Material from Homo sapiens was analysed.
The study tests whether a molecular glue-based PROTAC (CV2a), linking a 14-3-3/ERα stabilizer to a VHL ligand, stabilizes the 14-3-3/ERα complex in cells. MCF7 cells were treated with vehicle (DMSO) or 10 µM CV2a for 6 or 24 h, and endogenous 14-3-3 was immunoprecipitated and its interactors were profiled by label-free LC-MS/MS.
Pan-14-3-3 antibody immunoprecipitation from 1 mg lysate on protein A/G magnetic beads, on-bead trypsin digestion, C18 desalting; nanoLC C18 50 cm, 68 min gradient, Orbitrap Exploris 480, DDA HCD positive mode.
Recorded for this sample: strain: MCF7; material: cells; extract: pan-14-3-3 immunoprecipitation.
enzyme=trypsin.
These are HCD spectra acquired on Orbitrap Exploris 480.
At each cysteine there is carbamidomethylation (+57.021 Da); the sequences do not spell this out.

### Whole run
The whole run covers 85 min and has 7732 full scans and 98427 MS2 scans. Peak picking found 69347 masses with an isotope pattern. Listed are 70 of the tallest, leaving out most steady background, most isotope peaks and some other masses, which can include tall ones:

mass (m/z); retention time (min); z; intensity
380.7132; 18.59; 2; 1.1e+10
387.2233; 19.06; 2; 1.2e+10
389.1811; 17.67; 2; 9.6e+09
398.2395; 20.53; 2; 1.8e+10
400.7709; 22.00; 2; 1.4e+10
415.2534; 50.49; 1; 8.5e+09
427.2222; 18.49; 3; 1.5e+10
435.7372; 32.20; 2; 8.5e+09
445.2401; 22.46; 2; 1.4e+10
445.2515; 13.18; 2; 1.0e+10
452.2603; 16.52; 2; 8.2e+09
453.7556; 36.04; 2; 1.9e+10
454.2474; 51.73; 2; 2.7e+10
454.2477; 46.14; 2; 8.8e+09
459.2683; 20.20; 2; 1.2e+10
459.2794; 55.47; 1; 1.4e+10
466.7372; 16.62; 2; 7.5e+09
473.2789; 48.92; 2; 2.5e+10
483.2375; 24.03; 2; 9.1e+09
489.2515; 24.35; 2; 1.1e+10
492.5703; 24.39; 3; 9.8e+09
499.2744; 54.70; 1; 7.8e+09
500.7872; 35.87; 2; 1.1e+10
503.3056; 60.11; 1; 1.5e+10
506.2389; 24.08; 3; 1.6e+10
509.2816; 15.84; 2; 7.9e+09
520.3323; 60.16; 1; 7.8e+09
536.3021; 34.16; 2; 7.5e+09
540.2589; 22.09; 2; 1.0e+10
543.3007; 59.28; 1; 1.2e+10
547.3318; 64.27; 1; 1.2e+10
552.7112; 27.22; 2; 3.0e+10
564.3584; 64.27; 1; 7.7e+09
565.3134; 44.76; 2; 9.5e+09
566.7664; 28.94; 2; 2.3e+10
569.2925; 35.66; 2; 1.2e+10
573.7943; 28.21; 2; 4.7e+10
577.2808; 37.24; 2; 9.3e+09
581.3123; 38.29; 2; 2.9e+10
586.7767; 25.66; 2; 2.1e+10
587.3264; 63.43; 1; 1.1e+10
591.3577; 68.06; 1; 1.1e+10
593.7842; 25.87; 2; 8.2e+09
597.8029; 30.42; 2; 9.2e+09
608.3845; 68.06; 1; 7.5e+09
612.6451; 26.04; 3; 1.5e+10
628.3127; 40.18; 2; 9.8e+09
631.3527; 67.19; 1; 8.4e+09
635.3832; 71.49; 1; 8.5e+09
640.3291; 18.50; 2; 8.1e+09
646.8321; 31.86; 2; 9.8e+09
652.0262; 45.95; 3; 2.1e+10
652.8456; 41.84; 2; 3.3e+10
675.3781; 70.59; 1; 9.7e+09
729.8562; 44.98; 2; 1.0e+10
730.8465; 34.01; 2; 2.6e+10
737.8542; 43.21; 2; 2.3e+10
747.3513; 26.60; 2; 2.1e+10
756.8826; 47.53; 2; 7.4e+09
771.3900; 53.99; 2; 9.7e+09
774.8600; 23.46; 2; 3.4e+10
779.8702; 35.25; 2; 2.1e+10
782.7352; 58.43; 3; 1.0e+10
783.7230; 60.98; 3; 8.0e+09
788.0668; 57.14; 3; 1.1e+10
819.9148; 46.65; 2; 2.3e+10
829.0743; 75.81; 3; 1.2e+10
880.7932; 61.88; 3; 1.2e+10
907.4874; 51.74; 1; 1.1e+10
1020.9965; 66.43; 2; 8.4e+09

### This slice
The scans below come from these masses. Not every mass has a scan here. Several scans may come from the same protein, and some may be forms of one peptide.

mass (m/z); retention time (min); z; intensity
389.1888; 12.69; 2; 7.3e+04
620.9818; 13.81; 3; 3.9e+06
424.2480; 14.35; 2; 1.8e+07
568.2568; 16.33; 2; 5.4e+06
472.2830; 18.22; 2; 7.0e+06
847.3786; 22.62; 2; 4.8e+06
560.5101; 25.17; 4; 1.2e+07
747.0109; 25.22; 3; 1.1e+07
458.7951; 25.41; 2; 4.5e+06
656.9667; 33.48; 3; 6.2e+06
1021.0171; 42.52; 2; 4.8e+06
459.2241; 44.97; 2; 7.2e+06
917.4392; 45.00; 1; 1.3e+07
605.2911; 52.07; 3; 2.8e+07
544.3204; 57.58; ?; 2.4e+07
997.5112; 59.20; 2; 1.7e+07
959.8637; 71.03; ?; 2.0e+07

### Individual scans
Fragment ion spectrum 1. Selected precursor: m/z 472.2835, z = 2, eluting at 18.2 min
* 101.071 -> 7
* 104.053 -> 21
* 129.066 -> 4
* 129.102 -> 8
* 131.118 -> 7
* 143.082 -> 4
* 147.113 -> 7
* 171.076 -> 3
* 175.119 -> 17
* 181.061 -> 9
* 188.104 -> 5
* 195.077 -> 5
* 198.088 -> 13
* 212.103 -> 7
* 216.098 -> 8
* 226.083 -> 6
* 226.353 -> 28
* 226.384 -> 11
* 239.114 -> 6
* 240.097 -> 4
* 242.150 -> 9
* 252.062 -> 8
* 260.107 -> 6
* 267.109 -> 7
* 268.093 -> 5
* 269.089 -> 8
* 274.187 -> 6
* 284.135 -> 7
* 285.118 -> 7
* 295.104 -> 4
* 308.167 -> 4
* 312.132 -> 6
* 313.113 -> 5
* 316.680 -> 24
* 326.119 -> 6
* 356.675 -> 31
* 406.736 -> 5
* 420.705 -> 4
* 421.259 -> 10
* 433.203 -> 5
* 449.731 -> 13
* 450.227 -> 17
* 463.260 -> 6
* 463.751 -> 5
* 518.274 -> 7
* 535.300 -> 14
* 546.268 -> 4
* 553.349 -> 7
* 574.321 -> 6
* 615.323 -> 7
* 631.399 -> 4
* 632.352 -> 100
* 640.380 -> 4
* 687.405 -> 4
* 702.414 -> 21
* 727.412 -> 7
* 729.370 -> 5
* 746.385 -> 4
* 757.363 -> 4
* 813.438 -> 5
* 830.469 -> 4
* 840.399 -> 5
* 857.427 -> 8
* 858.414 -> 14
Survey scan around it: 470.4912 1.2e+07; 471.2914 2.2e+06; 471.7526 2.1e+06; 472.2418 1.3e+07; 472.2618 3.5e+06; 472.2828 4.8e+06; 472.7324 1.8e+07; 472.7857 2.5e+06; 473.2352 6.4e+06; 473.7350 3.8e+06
Sequence: IQAATLQAK - leaning, 65%
From: Tetratricopeptide repeat protein 39A (TTC39A, Q5SRH9), if the peptide is right
Fragment matches:
- 101.071: imm. Q
- 129.102: y1-H2O
- 147.113: y1
- 242.150: b2
- 406.736: y8-H2O++
- 702.414: y7
- 813.438: y8-NH3
- 830.469: y8

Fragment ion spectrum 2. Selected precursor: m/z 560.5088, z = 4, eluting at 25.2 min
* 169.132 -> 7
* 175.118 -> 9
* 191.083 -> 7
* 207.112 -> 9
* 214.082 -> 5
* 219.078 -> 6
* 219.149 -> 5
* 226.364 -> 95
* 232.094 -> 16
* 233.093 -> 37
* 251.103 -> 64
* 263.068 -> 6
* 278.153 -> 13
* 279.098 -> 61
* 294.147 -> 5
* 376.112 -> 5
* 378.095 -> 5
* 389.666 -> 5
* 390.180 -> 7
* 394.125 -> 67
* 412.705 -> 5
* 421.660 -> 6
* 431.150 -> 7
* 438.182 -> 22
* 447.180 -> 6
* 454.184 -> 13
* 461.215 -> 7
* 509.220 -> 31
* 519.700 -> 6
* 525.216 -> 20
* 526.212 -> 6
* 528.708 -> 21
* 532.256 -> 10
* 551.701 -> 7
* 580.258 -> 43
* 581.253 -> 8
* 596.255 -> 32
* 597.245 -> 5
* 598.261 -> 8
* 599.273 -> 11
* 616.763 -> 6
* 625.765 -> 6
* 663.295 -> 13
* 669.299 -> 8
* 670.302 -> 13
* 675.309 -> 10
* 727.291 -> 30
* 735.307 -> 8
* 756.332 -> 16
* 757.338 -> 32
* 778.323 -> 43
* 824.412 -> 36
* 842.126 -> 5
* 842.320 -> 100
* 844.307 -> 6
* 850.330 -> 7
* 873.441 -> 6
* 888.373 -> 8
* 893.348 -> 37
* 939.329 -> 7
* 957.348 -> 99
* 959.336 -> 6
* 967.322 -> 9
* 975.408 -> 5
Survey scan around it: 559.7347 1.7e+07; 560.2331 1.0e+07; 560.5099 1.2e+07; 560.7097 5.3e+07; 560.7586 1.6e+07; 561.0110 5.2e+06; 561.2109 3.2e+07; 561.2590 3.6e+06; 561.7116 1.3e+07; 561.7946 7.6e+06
Sequence: YKPVCNQVECHPYFNQR - fairly confident, 90%
From: Aldo-keto reductase family 1 member C2 (AKR1C2, P52895) (or a close relative)
Fragment matches:
- 175.118: y1
- 412.705: y6++
- 616.763: y9-H2O++
- 625.765: y9++
- 675.309: y10++
- 824.412: y6
Probably co-isolated: YDDM(+15.99)AACMK [z=2] - y2 278.153, b2 279.098, b3 394.125, y3 438.182, y4 509.220, y5 580.258, y6 727.291, y7 842.320, y8 957.348

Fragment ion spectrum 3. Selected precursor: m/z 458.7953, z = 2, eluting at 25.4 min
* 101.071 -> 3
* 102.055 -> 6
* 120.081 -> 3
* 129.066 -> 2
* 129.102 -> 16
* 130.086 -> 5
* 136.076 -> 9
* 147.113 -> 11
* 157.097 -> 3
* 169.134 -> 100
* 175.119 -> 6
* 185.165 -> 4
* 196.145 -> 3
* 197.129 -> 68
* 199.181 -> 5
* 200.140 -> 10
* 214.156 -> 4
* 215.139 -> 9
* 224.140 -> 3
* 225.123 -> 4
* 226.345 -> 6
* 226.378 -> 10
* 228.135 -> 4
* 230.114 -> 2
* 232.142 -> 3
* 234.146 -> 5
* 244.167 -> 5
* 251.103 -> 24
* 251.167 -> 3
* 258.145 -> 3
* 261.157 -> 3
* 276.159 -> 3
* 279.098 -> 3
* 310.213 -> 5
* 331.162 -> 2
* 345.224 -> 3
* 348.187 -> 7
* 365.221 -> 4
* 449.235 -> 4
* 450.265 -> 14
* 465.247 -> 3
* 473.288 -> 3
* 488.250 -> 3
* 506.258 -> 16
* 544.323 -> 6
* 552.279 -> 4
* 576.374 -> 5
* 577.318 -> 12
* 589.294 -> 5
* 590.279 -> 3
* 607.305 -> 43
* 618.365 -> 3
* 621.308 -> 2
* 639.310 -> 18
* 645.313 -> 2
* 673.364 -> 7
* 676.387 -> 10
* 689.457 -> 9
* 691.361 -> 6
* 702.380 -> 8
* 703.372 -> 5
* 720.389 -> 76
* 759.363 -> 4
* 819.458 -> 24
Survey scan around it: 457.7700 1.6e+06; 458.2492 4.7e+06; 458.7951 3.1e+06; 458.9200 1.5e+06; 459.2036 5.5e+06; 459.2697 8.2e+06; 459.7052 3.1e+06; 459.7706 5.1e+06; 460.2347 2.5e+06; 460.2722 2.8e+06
Sequence: (+43.01)-LALKTLSK - tentative, 40%
From: Proteasome adapter and scaffold protein ECM29 (ECPAS, Q5VYK3) (or a close relative), if the peptide is right
Fragment matches:
- 129.102: a1
- 130.086: y1-NH3
- 147.113: y1
- 157.097: b1
- 200.140: a2
- 228.135: b2
- 234.146: y2
- 576.374: y5
- 689.457: y6

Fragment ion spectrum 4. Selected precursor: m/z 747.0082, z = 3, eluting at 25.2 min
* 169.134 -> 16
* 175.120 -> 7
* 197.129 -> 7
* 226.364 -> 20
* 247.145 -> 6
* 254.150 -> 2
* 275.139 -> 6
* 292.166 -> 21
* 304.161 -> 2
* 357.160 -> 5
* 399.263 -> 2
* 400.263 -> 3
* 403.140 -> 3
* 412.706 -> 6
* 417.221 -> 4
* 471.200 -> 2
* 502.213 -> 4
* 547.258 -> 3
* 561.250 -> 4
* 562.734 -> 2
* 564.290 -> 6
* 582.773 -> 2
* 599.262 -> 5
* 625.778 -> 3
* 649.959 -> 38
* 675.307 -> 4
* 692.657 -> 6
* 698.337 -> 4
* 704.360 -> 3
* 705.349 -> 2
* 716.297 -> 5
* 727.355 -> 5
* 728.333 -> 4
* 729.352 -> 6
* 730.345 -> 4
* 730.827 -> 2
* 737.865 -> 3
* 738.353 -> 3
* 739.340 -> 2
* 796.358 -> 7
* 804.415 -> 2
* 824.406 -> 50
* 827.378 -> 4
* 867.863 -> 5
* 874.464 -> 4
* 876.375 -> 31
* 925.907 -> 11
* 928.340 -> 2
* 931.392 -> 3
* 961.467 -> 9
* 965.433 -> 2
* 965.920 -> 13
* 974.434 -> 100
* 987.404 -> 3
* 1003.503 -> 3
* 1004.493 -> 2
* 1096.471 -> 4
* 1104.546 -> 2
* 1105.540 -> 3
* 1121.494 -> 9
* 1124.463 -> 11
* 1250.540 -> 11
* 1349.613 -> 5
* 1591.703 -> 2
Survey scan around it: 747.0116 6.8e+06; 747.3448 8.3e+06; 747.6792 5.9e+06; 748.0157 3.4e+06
Same neutral mass as scan 2, in a different charge state and at about the same time. Recurring here: scan 2's y1, y6, y6++, y9++ and y10++.
Sequence: YKPVCNQVECHPYFNQR - confident, 99%
From: Aldo-keto reductase family 1 member C2 (AKR1C2, P52895) (or a close relative)
Fragment matches:
- 169.134: PV-CO internal
- 175.120: y1
- 197.129: PV internal
- 275.139: b2-NH3
- 292.166: b2
- 357.160: PVC internal
- 403.140: CNQ internal
- 412.706: y6++
- 417.221: y3
- 471.200: PVCN internal
- 502.213: VCNQ internal
- 547.258: y4-NH3
- 561.250: y8++
- 564.290: y4
- 599.262: PVCNQ internal
- 625.778: y9++
- 649.959: y15+++
- 675.307: y10++
- 692.657: y16+++
- 727.355: y5
- 730.827: y11-NH3++
- 739.340: y11++
- 796.358: y12++
- 824.406: y6
- 867.863: y13-NH3++
- 876.375: y13++
- 925.907: y14++
- 961.467: y7
- 965.433: y15-H2O++
- 965.920: y15-NH3++
- 974.434: y15++
- 1121.494: y8
- 1250.540: y9
- 1349.613: y10
- 1591.703: y12

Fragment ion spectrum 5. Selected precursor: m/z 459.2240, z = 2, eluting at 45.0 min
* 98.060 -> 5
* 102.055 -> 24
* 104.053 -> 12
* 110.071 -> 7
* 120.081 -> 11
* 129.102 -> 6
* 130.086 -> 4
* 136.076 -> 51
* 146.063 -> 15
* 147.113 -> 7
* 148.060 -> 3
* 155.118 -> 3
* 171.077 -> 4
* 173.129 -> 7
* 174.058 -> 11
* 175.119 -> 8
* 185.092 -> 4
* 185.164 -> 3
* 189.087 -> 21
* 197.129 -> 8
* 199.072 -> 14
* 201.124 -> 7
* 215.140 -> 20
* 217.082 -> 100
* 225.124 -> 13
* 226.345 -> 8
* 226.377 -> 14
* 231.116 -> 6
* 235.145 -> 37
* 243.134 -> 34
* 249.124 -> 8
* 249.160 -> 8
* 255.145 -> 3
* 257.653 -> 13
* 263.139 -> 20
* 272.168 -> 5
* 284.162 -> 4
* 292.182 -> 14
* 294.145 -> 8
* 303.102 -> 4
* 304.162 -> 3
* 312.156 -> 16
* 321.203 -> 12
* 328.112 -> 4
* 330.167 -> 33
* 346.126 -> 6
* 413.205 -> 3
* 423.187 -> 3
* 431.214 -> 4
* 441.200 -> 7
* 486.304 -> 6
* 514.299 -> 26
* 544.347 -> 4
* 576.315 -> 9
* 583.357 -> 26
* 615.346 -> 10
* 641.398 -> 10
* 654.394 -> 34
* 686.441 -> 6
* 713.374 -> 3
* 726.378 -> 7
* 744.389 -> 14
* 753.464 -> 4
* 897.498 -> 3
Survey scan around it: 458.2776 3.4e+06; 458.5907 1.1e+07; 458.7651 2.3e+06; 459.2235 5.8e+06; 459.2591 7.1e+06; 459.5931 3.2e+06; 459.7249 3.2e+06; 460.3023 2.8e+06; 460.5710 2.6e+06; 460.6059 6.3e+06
Sequence: (+42.01)-METPIER - confident, 99%
From: Uncharacterized protein MISP3 (MISP3, Q96FF7)
Fragment matches:
- 102.055: imm. E
- 104.053: imm. M
- 146.063: a1
- 174.058: b1
- 175.119: y1
- 257.653: y4++
- 303.102: b2
- 304.162: y2
- 514.299: y4
- 615.346: y5
- 726.378: y6-H2O
- 744.389: y6

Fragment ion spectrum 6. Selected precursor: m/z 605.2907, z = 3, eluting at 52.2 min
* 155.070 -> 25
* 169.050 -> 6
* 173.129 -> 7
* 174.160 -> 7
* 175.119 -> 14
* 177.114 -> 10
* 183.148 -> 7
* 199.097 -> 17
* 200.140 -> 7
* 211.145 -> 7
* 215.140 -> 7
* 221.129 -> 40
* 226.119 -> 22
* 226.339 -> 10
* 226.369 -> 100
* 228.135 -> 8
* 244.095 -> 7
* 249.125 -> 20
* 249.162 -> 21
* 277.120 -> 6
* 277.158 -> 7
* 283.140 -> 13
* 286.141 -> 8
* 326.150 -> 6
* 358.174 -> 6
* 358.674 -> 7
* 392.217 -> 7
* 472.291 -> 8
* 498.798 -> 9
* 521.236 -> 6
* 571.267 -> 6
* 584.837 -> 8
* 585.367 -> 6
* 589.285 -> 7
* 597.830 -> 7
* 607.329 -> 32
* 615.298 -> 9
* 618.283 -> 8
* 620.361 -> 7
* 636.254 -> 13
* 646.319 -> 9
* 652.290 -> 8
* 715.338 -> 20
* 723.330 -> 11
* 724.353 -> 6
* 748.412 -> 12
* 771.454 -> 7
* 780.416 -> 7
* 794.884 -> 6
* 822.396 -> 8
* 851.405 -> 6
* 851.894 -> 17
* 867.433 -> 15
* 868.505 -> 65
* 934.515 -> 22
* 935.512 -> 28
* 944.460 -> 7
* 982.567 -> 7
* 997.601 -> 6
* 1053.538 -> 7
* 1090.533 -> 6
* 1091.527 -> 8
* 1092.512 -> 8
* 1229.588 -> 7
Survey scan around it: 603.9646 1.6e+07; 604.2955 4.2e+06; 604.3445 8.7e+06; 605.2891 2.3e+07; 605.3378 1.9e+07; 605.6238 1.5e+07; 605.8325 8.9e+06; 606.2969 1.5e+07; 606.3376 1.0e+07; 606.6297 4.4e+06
Sequence: INEMVHFDLPGQEER - fairly confident, 90%
From: ATPase family AAA domain-containing protein 3A (ATAD3A, Q9NVI7)
Fragment matches:
- 175.119: y1
- 200.140: a2
- 228.135: b2
- 358.174: y6++
- 618.283: y5
- 715.338: y6
- 724.353: b6
- 1090.533: y9

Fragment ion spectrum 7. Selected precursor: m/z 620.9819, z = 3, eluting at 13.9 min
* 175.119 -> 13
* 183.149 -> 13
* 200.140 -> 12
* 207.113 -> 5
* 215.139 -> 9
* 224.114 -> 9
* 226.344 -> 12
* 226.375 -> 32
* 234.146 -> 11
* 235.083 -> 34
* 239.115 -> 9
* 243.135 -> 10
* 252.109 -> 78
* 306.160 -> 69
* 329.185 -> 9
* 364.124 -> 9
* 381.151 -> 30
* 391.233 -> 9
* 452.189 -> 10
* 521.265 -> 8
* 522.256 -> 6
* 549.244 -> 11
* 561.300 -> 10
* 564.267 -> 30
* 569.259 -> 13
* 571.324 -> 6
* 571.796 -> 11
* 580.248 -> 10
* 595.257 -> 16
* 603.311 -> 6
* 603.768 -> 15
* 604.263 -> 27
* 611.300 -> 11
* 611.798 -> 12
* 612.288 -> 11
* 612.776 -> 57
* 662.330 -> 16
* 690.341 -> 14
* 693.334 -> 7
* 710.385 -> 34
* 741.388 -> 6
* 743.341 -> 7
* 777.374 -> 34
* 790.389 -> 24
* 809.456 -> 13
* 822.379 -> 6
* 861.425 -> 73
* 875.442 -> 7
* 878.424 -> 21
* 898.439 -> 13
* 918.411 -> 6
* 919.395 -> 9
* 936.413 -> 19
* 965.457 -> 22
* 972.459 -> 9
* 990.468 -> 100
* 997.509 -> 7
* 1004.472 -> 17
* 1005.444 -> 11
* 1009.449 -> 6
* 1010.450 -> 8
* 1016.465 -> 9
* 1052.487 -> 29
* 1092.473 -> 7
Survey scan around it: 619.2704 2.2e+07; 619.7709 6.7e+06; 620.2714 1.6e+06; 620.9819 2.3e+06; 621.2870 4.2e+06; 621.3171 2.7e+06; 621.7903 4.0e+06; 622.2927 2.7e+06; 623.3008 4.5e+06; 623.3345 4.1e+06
Sequence: AKEPVGAGVSSTSENNVSK - confident, 99%
From: Isoform 3 of Kinesin-like protein KIF1B (KIF1B, O60333-3)
Fragment matches:
- 200.140: b2
- 234.146: y2
- 329.185: b3
- 561.300: y5
- 690.341: y6
- 710.385: b8
- 777.374: y7
- 809.456: b9
- 878.424: y8
- 965.457: y9
- 1052.487: y10
Probably co-isolated: NHEAQIQDMR [z=2] - y1 175.119, b2 252.109, y2 306.160, b3 381.151, b4 452.189, y4 549.244, b5 580.248, y5 662.330, b6 693.334, y6 790.389, y7 861.425, y8 990.468

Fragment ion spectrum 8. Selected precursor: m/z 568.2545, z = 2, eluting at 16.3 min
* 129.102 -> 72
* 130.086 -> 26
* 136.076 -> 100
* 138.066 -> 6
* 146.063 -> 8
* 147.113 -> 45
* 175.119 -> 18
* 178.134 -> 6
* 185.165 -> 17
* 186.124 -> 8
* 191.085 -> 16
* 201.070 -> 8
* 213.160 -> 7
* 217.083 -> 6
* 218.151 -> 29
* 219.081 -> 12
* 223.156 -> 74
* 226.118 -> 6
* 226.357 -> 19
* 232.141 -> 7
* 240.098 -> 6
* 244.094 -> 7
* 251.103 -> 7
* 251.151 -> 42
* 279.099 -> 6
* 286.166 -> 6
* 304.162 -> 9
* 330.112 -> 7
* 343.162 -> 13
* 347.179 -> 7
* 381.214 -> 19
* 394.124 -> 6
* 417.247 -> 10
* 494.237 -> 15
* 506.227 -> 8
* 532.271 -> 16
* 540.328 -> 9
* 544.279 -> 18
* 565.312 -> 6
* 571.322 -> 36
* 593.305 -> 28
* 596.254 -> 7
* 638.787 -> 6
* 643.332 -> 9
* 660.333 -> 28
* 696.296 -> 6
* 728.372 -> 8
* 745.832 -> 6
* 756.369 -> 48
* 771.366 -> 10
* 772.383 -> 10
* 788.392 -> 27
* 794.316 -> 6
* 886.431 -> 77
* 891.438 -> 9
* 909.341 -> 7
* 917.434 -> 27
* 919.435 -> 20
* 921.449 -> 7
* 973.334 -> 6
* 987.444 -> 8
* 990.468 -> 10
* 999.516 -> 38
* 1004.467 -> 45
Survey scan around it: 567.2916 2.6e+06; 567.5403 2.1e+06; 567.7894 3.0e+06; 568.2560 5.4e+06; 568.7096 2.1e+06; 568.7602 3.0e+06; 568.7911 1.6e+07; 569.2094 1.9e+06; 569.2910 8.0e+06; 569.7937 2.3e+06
Sequence: MSEQQDLER - confident, 99%
From: Proteasome adapter and scaffold protein ECM29 (ECPAS, Q5VYK3)
Fragment matches:
- 175.119: y1
- 191.085: a2
- 201.070: b2-H2O
- 219.081: b2
- 304.162: y2
- 330.112: b3-H2O
- 417.247: y3
- 532.271: y4
- 660.333: y5
- 771.366: y6-NH3
- 788.392: y6
- 917.434: y7
- 987.444: y8-NH3
- 1004.467: y8
Probably co-isolated: HINEVYYAK [z=2] - y1 147.113, y2 218.151, b2 251.151, y3 381.214, b4 494.237, y4 544.279, b5 593.305, b6 756.369, y7 886.431, b7 919.435, b8 990.468, y8 999.516

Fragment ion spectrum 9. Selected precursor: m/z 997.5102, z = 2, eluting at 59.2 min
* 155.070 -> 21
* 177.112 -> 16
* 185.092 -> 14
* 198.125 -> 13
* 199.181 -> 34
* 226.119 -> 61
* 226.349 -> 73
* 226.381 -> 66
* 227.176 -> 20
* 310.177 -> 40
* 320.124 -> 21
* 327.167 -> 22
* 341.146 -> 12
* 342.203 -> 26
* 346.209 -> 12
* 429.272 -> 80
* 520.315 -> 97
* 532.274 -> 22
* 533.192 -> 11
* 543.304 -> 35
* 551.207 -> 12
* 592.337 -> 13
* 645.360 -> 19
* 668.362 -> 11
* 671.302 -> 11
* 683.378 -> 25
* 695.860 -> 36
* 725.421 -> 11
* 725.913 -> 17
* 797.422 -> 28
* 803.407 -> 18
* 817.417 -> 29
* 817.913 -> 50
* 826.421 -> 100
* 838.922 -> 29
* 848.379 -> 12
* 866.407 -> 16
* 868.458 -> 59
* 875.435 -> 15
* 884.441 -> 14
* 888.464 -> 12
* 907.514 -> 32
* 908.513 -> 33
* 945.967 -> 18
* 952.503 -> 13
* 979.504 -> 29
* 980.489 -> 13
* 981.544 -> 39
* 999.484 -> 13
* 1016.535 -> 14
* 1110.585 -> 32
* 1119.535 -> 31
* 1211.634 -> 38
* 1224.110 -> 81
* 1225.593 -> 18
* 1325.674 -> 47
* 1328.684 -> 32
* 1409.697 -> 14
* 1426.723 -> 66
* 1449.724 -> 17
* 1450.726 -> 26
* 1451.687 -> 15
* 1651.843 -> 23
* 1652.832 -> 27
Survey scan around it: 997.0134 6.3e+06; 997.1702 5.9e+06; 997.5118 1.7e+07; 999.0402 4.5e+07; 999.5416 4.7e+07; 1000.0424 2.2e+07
Sequence: LLDPQTNTEIANYPIYK with an M+1 precursor - fairly confident, 85%
From: Rab GTPase-activating protein 1 (RABGAP1, Q9Y3P9)
Fragment matches:
- 198.125: PQ-CO internal
- 199.181: a2
- 226.119: PQ internal
- 227.176: b2
- 310.177: y2
- 327.167: PQT internal
- 341.146: DPQ internal
- 342.203: b3
- 520.315: y4
- 668.362: b6
- 671.302: PQTNTE internal
- 683.378: y5
- 797.422: y6
- 817.417: y14-H2O++
- 817.913: y14-NH3++
- 826.421: y14++
- 868.458: y7
- 981.544: y8
- 1110.585: y9
- 1211.634: y10
- 1325.674: y11
- 1409.697: y12-NH3
- 1426.723: y12
- 1651.843: y14

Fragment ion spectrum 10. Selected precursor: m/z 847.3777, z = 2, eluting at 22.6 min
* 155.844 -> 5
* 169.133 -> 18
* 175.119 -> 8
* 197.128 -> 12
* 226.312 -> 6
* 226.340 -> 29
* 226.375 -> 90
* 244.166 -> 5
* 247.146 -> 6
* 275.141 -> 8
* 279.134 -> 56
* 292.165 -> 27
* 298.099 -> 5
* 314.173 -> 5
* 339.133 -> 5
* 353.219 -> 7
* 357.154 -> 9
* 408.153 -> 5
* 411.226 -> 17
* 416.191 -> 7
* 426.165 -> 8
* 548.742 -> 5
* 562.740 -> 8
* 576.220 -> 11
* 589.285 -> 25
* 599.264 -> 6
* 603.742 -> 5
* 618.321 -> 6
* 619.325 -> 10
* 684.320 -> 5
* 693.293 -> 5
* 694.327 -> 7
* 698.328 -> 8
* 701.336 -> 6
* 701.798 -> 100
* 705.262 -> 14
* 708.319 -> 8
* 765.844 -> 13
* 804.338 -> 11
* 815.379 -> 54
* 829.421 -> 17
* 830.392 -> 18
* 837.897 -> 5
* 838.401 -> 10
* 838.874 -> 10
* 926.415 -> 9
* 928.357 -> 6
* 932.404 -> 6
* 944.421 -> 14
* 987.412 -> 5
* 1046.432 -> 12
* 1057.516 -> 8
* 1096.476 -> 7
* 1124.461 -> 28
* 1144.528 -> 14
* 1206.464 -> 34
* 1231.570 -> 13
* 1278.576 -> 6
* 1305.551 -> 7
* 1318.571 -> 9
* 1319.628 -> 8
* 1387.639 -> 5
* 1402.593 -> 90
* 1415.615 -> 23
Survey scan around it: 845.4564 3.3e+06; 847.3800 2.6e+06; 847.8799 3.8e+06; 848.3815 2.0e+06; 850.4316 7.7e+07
Relative to scan 4, this peptide measures about 545.26 Da lighter. The peaks in common include that scan's b2. Moved by the same mass, divided by the ion's charge: that scan's y8 to 576.220 (y4 here), y9 to 705.262 (y5 here), y10 to 804.338 (y6 here), y12 to 1046.432 (y8 here), y13++ to 603.742 (y9++ here).
Sequence: YKPVCNQVECHPY - confident, 99%
From: Aldo-keto reductase family 1 member C2 (AKR1C2, P52895) (or a close relative)
Fragment matches:
- 169.133: PV-CO internal
- 197.128: PV internal
- 275.141: b2-NH3
- 279.134: y2
- 292.165: b2
- 298.099: CH internal
- 416.191: y3
- 576.220: y4
- 599.264: PVCNQ internal
- 603.742: y9++
- 693.293: y11-NH3++
- 698.328: PVCNQV internal
- 701.798: y11++
- 705.262: y5
- 708.319: b11++
- 765.844: y12++
- 804.338: y6
- 838.874: p-NH3++
- 932.404: y7
- 1046.432: y8
- 1206.464: y9
- 1278.576: b10
- 1305.551: y10
- 1402.593: y11
- 1415.615: b11

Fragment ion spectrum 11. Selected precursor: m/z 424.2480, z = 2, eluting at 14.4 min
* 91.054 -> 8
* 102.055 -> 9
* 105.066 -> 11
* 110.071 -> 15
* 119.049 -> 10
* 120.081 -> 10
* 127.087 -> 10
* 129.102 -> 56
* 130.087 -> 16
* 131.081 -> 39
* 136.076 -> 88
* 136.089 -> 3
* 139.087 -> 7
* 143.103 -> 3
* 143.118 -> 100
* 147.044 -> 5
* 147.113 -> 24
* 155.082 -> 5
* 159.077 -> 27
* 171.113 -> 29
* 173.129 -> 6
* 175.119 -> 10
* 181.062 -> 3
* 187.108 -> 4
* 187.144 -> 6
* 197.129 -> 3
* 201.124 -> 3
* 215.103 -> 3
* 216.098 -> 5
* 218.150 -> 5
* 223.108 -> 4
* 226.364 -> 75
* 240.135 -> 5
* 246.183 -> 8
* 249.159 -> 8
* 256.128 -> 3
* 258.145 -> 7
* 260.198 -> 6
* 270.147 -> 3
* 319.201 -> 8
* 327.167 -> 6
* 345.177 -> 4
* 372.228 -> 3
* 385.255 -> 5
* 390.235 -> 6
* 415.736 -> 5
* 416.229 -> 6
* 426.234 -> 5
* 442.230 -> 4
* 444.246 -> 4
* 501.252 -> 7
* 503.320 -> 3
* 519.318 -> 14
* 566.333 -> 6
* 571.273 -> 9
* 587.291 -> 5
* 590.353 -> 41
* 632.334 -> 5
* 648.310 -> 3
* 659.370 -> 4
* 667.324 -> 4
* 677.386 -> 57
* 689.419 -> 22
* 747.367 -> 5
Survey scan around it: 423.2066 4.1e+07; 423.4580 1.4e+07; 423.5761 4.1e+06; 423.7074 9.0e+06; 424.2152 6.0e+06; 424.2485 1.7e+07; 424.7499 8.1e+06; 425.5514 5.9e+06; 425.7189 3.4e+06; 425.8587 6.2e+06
Sequence: AVSSLATAK - confident, 99%
From: Serine/threonine-protein kinase DCLK1 (DCLK1, O15075)
Fragment matches:
- 129.102: y1-H2O
- 130.087: y1-NH3
- 143.118: a2
- 147.113: y1
- 171.113: b2
- 187.108: y4-NH3++
- 201.124: y2-NH3
- 218.150: y2
- 240.135: b3-H2O
- 258.145: b3
- 319.201: y3
- 327.167: b4-H2O
- 345.177: b4
- 372.228: y4-H2O
- 390.235: y4
- 415.736: p-NH3++
- 503.320: y5
- 590.353: y6
- 659.370: y7-H2O
- 677.386: y7

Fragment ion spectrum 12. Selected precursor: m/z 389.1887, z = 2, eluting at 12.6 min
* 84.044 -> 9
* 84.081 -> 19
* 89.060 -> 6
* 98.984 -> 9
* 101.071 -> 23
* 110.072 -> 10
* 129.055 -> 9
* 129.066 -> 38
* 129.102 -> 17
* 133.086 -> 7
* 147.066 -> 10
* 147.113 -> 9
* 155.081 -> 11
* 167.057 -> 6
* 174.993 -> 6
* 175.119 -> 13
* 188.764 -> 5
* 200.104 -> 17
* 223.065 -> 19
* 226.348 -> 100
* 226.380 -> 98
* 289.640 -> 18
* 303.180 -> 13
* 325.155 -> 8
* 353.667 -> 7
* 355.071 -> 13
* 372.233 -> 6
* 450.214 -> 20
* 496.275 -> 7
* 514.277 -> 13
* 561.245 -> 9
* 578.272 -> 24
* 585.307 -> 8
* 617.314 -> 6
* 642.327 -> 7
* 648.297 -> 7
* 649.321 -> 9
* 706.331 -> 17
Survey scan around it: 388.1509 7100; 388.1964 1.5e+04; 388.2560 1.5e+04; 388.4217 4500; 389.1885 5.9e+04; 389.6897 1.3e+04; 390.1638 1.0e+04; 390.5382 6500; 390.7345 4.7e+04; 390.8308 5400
Sequence: AGAQM(+15.99)QR - confident, 99%
From: Uncharacterized protein MISP3 (MISP3, Q96FF7)
Fragment matches:
- 84.044: imm. Q-NH3
- 101.071: a2
- 129.066: b2
- 175.119: y1
- 200.104: b3
- 289.640: y4++
- 303.180: y2
- 325.155: y5++
- 353.667: y6++
- 450.214: y3
- 514.277: y4-CH4SO
- 561.245: y4-NH3
- 578.272: y4
- 585.307: y5-CH4SO
- 706.331: y6

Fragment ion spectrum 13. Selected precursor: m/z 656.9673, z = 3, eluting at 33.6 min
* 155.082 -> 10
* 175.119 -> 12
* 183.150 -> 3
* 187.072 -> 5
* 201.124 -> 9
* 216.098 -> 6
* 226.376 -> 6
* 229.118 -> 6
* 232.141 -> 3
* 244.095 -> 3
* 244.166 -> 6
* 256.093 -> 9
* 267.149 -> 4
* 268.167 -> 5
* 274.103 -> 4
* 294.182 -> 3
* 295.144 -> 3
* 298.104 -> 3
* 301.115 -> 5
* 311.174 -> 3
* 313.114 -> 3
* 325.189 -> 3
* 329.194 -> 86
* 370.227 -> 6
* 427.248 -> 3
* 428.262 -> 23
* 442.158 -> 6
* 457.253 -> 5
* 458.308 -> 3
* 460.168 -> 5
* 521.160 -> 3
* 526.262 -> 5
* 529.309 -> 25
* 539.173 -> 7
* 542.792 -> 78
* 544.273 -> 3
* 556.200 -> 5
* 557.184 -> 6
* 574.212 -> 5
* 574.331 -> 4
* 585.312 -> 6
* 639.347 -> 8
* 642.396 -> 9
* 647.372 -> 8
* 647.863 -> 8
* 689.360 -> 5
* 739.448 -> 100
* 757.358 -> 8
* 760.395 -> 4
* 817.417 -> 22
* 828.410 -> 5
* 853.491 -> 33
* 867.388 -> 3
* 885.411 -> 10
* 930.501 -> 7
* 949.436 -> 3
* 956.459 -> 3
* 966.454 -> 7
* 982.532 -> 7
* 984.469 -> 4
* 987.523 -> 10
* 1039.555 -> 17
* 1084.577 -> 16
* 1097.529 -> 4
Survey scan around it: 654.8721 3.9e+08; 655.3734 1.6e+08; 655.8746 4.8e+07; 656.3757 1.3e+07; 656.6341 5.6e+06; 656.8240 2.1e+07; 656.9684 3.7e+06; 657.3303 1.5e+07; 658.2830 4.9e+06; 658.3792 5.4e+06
Sequence: FFEAAAGSGSSAGAGDGAGPQR with an M+1 precursor - fairly confident, 90%
From: Uncharacterized protein MISP3 (MISP3, Q96FF7)
Fragment matches:
- 175.119: y1
- 267.149: a2
- 295.144: b2
- 457.253: y4
- 585.312: y6
- 757.358: y8
- 885.411: y10
- 956.459: y11

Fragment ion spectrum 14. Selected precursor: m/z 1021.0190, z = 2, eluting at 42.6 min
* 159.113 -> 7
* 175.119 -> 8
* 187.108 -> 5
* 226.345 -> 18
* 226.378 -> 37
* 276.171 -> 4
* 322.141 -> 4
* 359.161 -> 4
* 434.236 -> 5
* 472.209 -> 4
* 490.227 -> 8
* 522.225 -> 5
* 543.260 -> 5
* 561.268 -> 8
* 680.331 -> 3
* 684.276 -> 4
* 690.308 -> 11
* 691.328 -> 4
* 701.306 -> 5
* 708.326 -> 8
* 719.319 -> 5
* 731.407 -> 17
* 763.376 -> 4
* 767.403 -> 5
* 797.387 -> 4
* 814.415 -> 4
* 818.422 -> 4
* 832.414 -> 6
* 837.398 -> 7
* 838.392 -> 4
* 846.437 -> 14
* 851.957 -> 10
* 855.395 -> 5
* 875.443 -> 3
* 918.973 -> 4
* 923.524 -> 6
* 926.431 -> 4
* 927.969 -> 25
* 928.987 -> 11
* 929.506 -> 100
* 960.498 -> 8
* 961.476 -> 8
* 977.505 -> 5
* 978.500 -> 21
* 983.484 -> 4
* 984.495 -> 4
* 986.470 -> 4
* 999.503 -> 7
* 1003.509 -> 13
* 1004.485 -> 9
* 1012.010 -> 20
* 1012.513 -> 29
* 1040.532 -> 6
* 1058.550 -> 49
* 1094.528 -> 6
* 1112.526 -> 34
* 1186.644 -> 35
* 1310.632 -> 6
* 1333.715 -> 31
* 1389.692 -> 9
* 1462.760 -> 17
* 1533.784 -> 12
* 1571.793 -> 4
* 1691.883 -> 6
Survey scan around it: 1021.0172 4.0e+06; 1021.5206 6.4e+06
Sequence: SVYGTAEFKEPTPSLTASR - confident, 99%
From: Uncharacterized protein MISP3 (MISP3, Q96FF7)
Fragment matches:
- 159.113: a2
- 175.119: y1
- 187.108: b2
- 276.171: FK internal
- 322.141: YGT internal
- 434.236: y4
- 490.227: b5-H2O
- 561.268: b6-H2O
- 680.331: a7
- 690.308: b7-H2O
- 708.326: b7
- 731.407: y7
- 767.403: y14++
- 846.437: y16++
- 855.395: b8
- 918.973: y17-H2O++
- 927.969: y17++
- 929.506: y9
- 977.505: y18++
- 983.484: b9
- 984.495: b9 isotope
- 1012.010: p-H2O++
- 1012.513: p-NH3++
- 1040.532: y10-H2O
- 1058.550: y10
- 1094.528: b10-H2O
- 1112.526: b10
- 1186.644: y11
- 1310.632: b12
- 1333.715: y12
- 1462.760: y13
- 1533.784: y14
- 1691.883: y16

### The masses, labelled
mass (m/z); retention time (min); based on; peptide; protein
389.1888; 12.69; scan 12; AGAQM(+15.99)QR; MISP3
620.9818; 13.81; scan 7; AKEPVGAGVSSTSENNVSK; KIF1B
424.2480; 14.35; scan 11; AVSSLATAK; DCLK1
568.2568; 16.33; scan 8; MSEQQDLER; ECPAS
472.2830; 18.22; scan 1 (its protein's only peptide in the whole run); IQAATLQAK (uncertain); TTC39A, if the peptide is right (rests on one peptide)
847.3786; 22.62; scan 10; YKPVCNQVECHPY; AKR1C2 (or a close relative)
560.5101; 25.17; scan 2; YKPVCNQVECHPYFNQR; AKR1C2 (or a close relative)
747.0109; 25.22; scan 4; YKPVCNQVECHPYFNQR; AKR1C2 (or a close relative)
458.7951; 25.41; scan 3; (+43.01)-LALKTLSK (only a guess); ECPAS (or a close relative), if the peptide is right
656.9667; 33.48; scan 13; FFEAAAGSGSSAGAGDGAGPQR with an M+1 precursor; MISP3
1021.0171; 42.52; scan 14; SVYGTAEFKEPTPSLTASR; MISP3
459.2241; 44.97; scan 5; (+42.01)-METPIER; MISP3
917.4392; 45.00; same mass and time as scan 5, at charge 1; (+42.01)-METPIER; MISP3
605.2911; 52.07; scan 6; INEMVHFDLPGQEER; ATAD3A
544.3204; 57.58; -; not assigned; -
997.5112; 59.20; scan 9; LLDPQTNTEIANYPIYK with an M+1 precursor; RABGAP1
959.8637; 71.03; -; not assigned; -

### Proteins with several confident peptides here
- Scans 2, 4 and 10: 2 peptides of Aldo-keto reductase family 1 member C2 (AKR1C2, P52895). These scans cover residues 184-200 of its 323 residues. Each could also come from a close relative.
- Scans 5, 12, 13 and 14: 4 peptides of Uncharacterized protein MISP3 (MISP3, Q96FF7). These scans cover residues 1-7, 61-67, 102-123 and 174-192 of its 219 residues.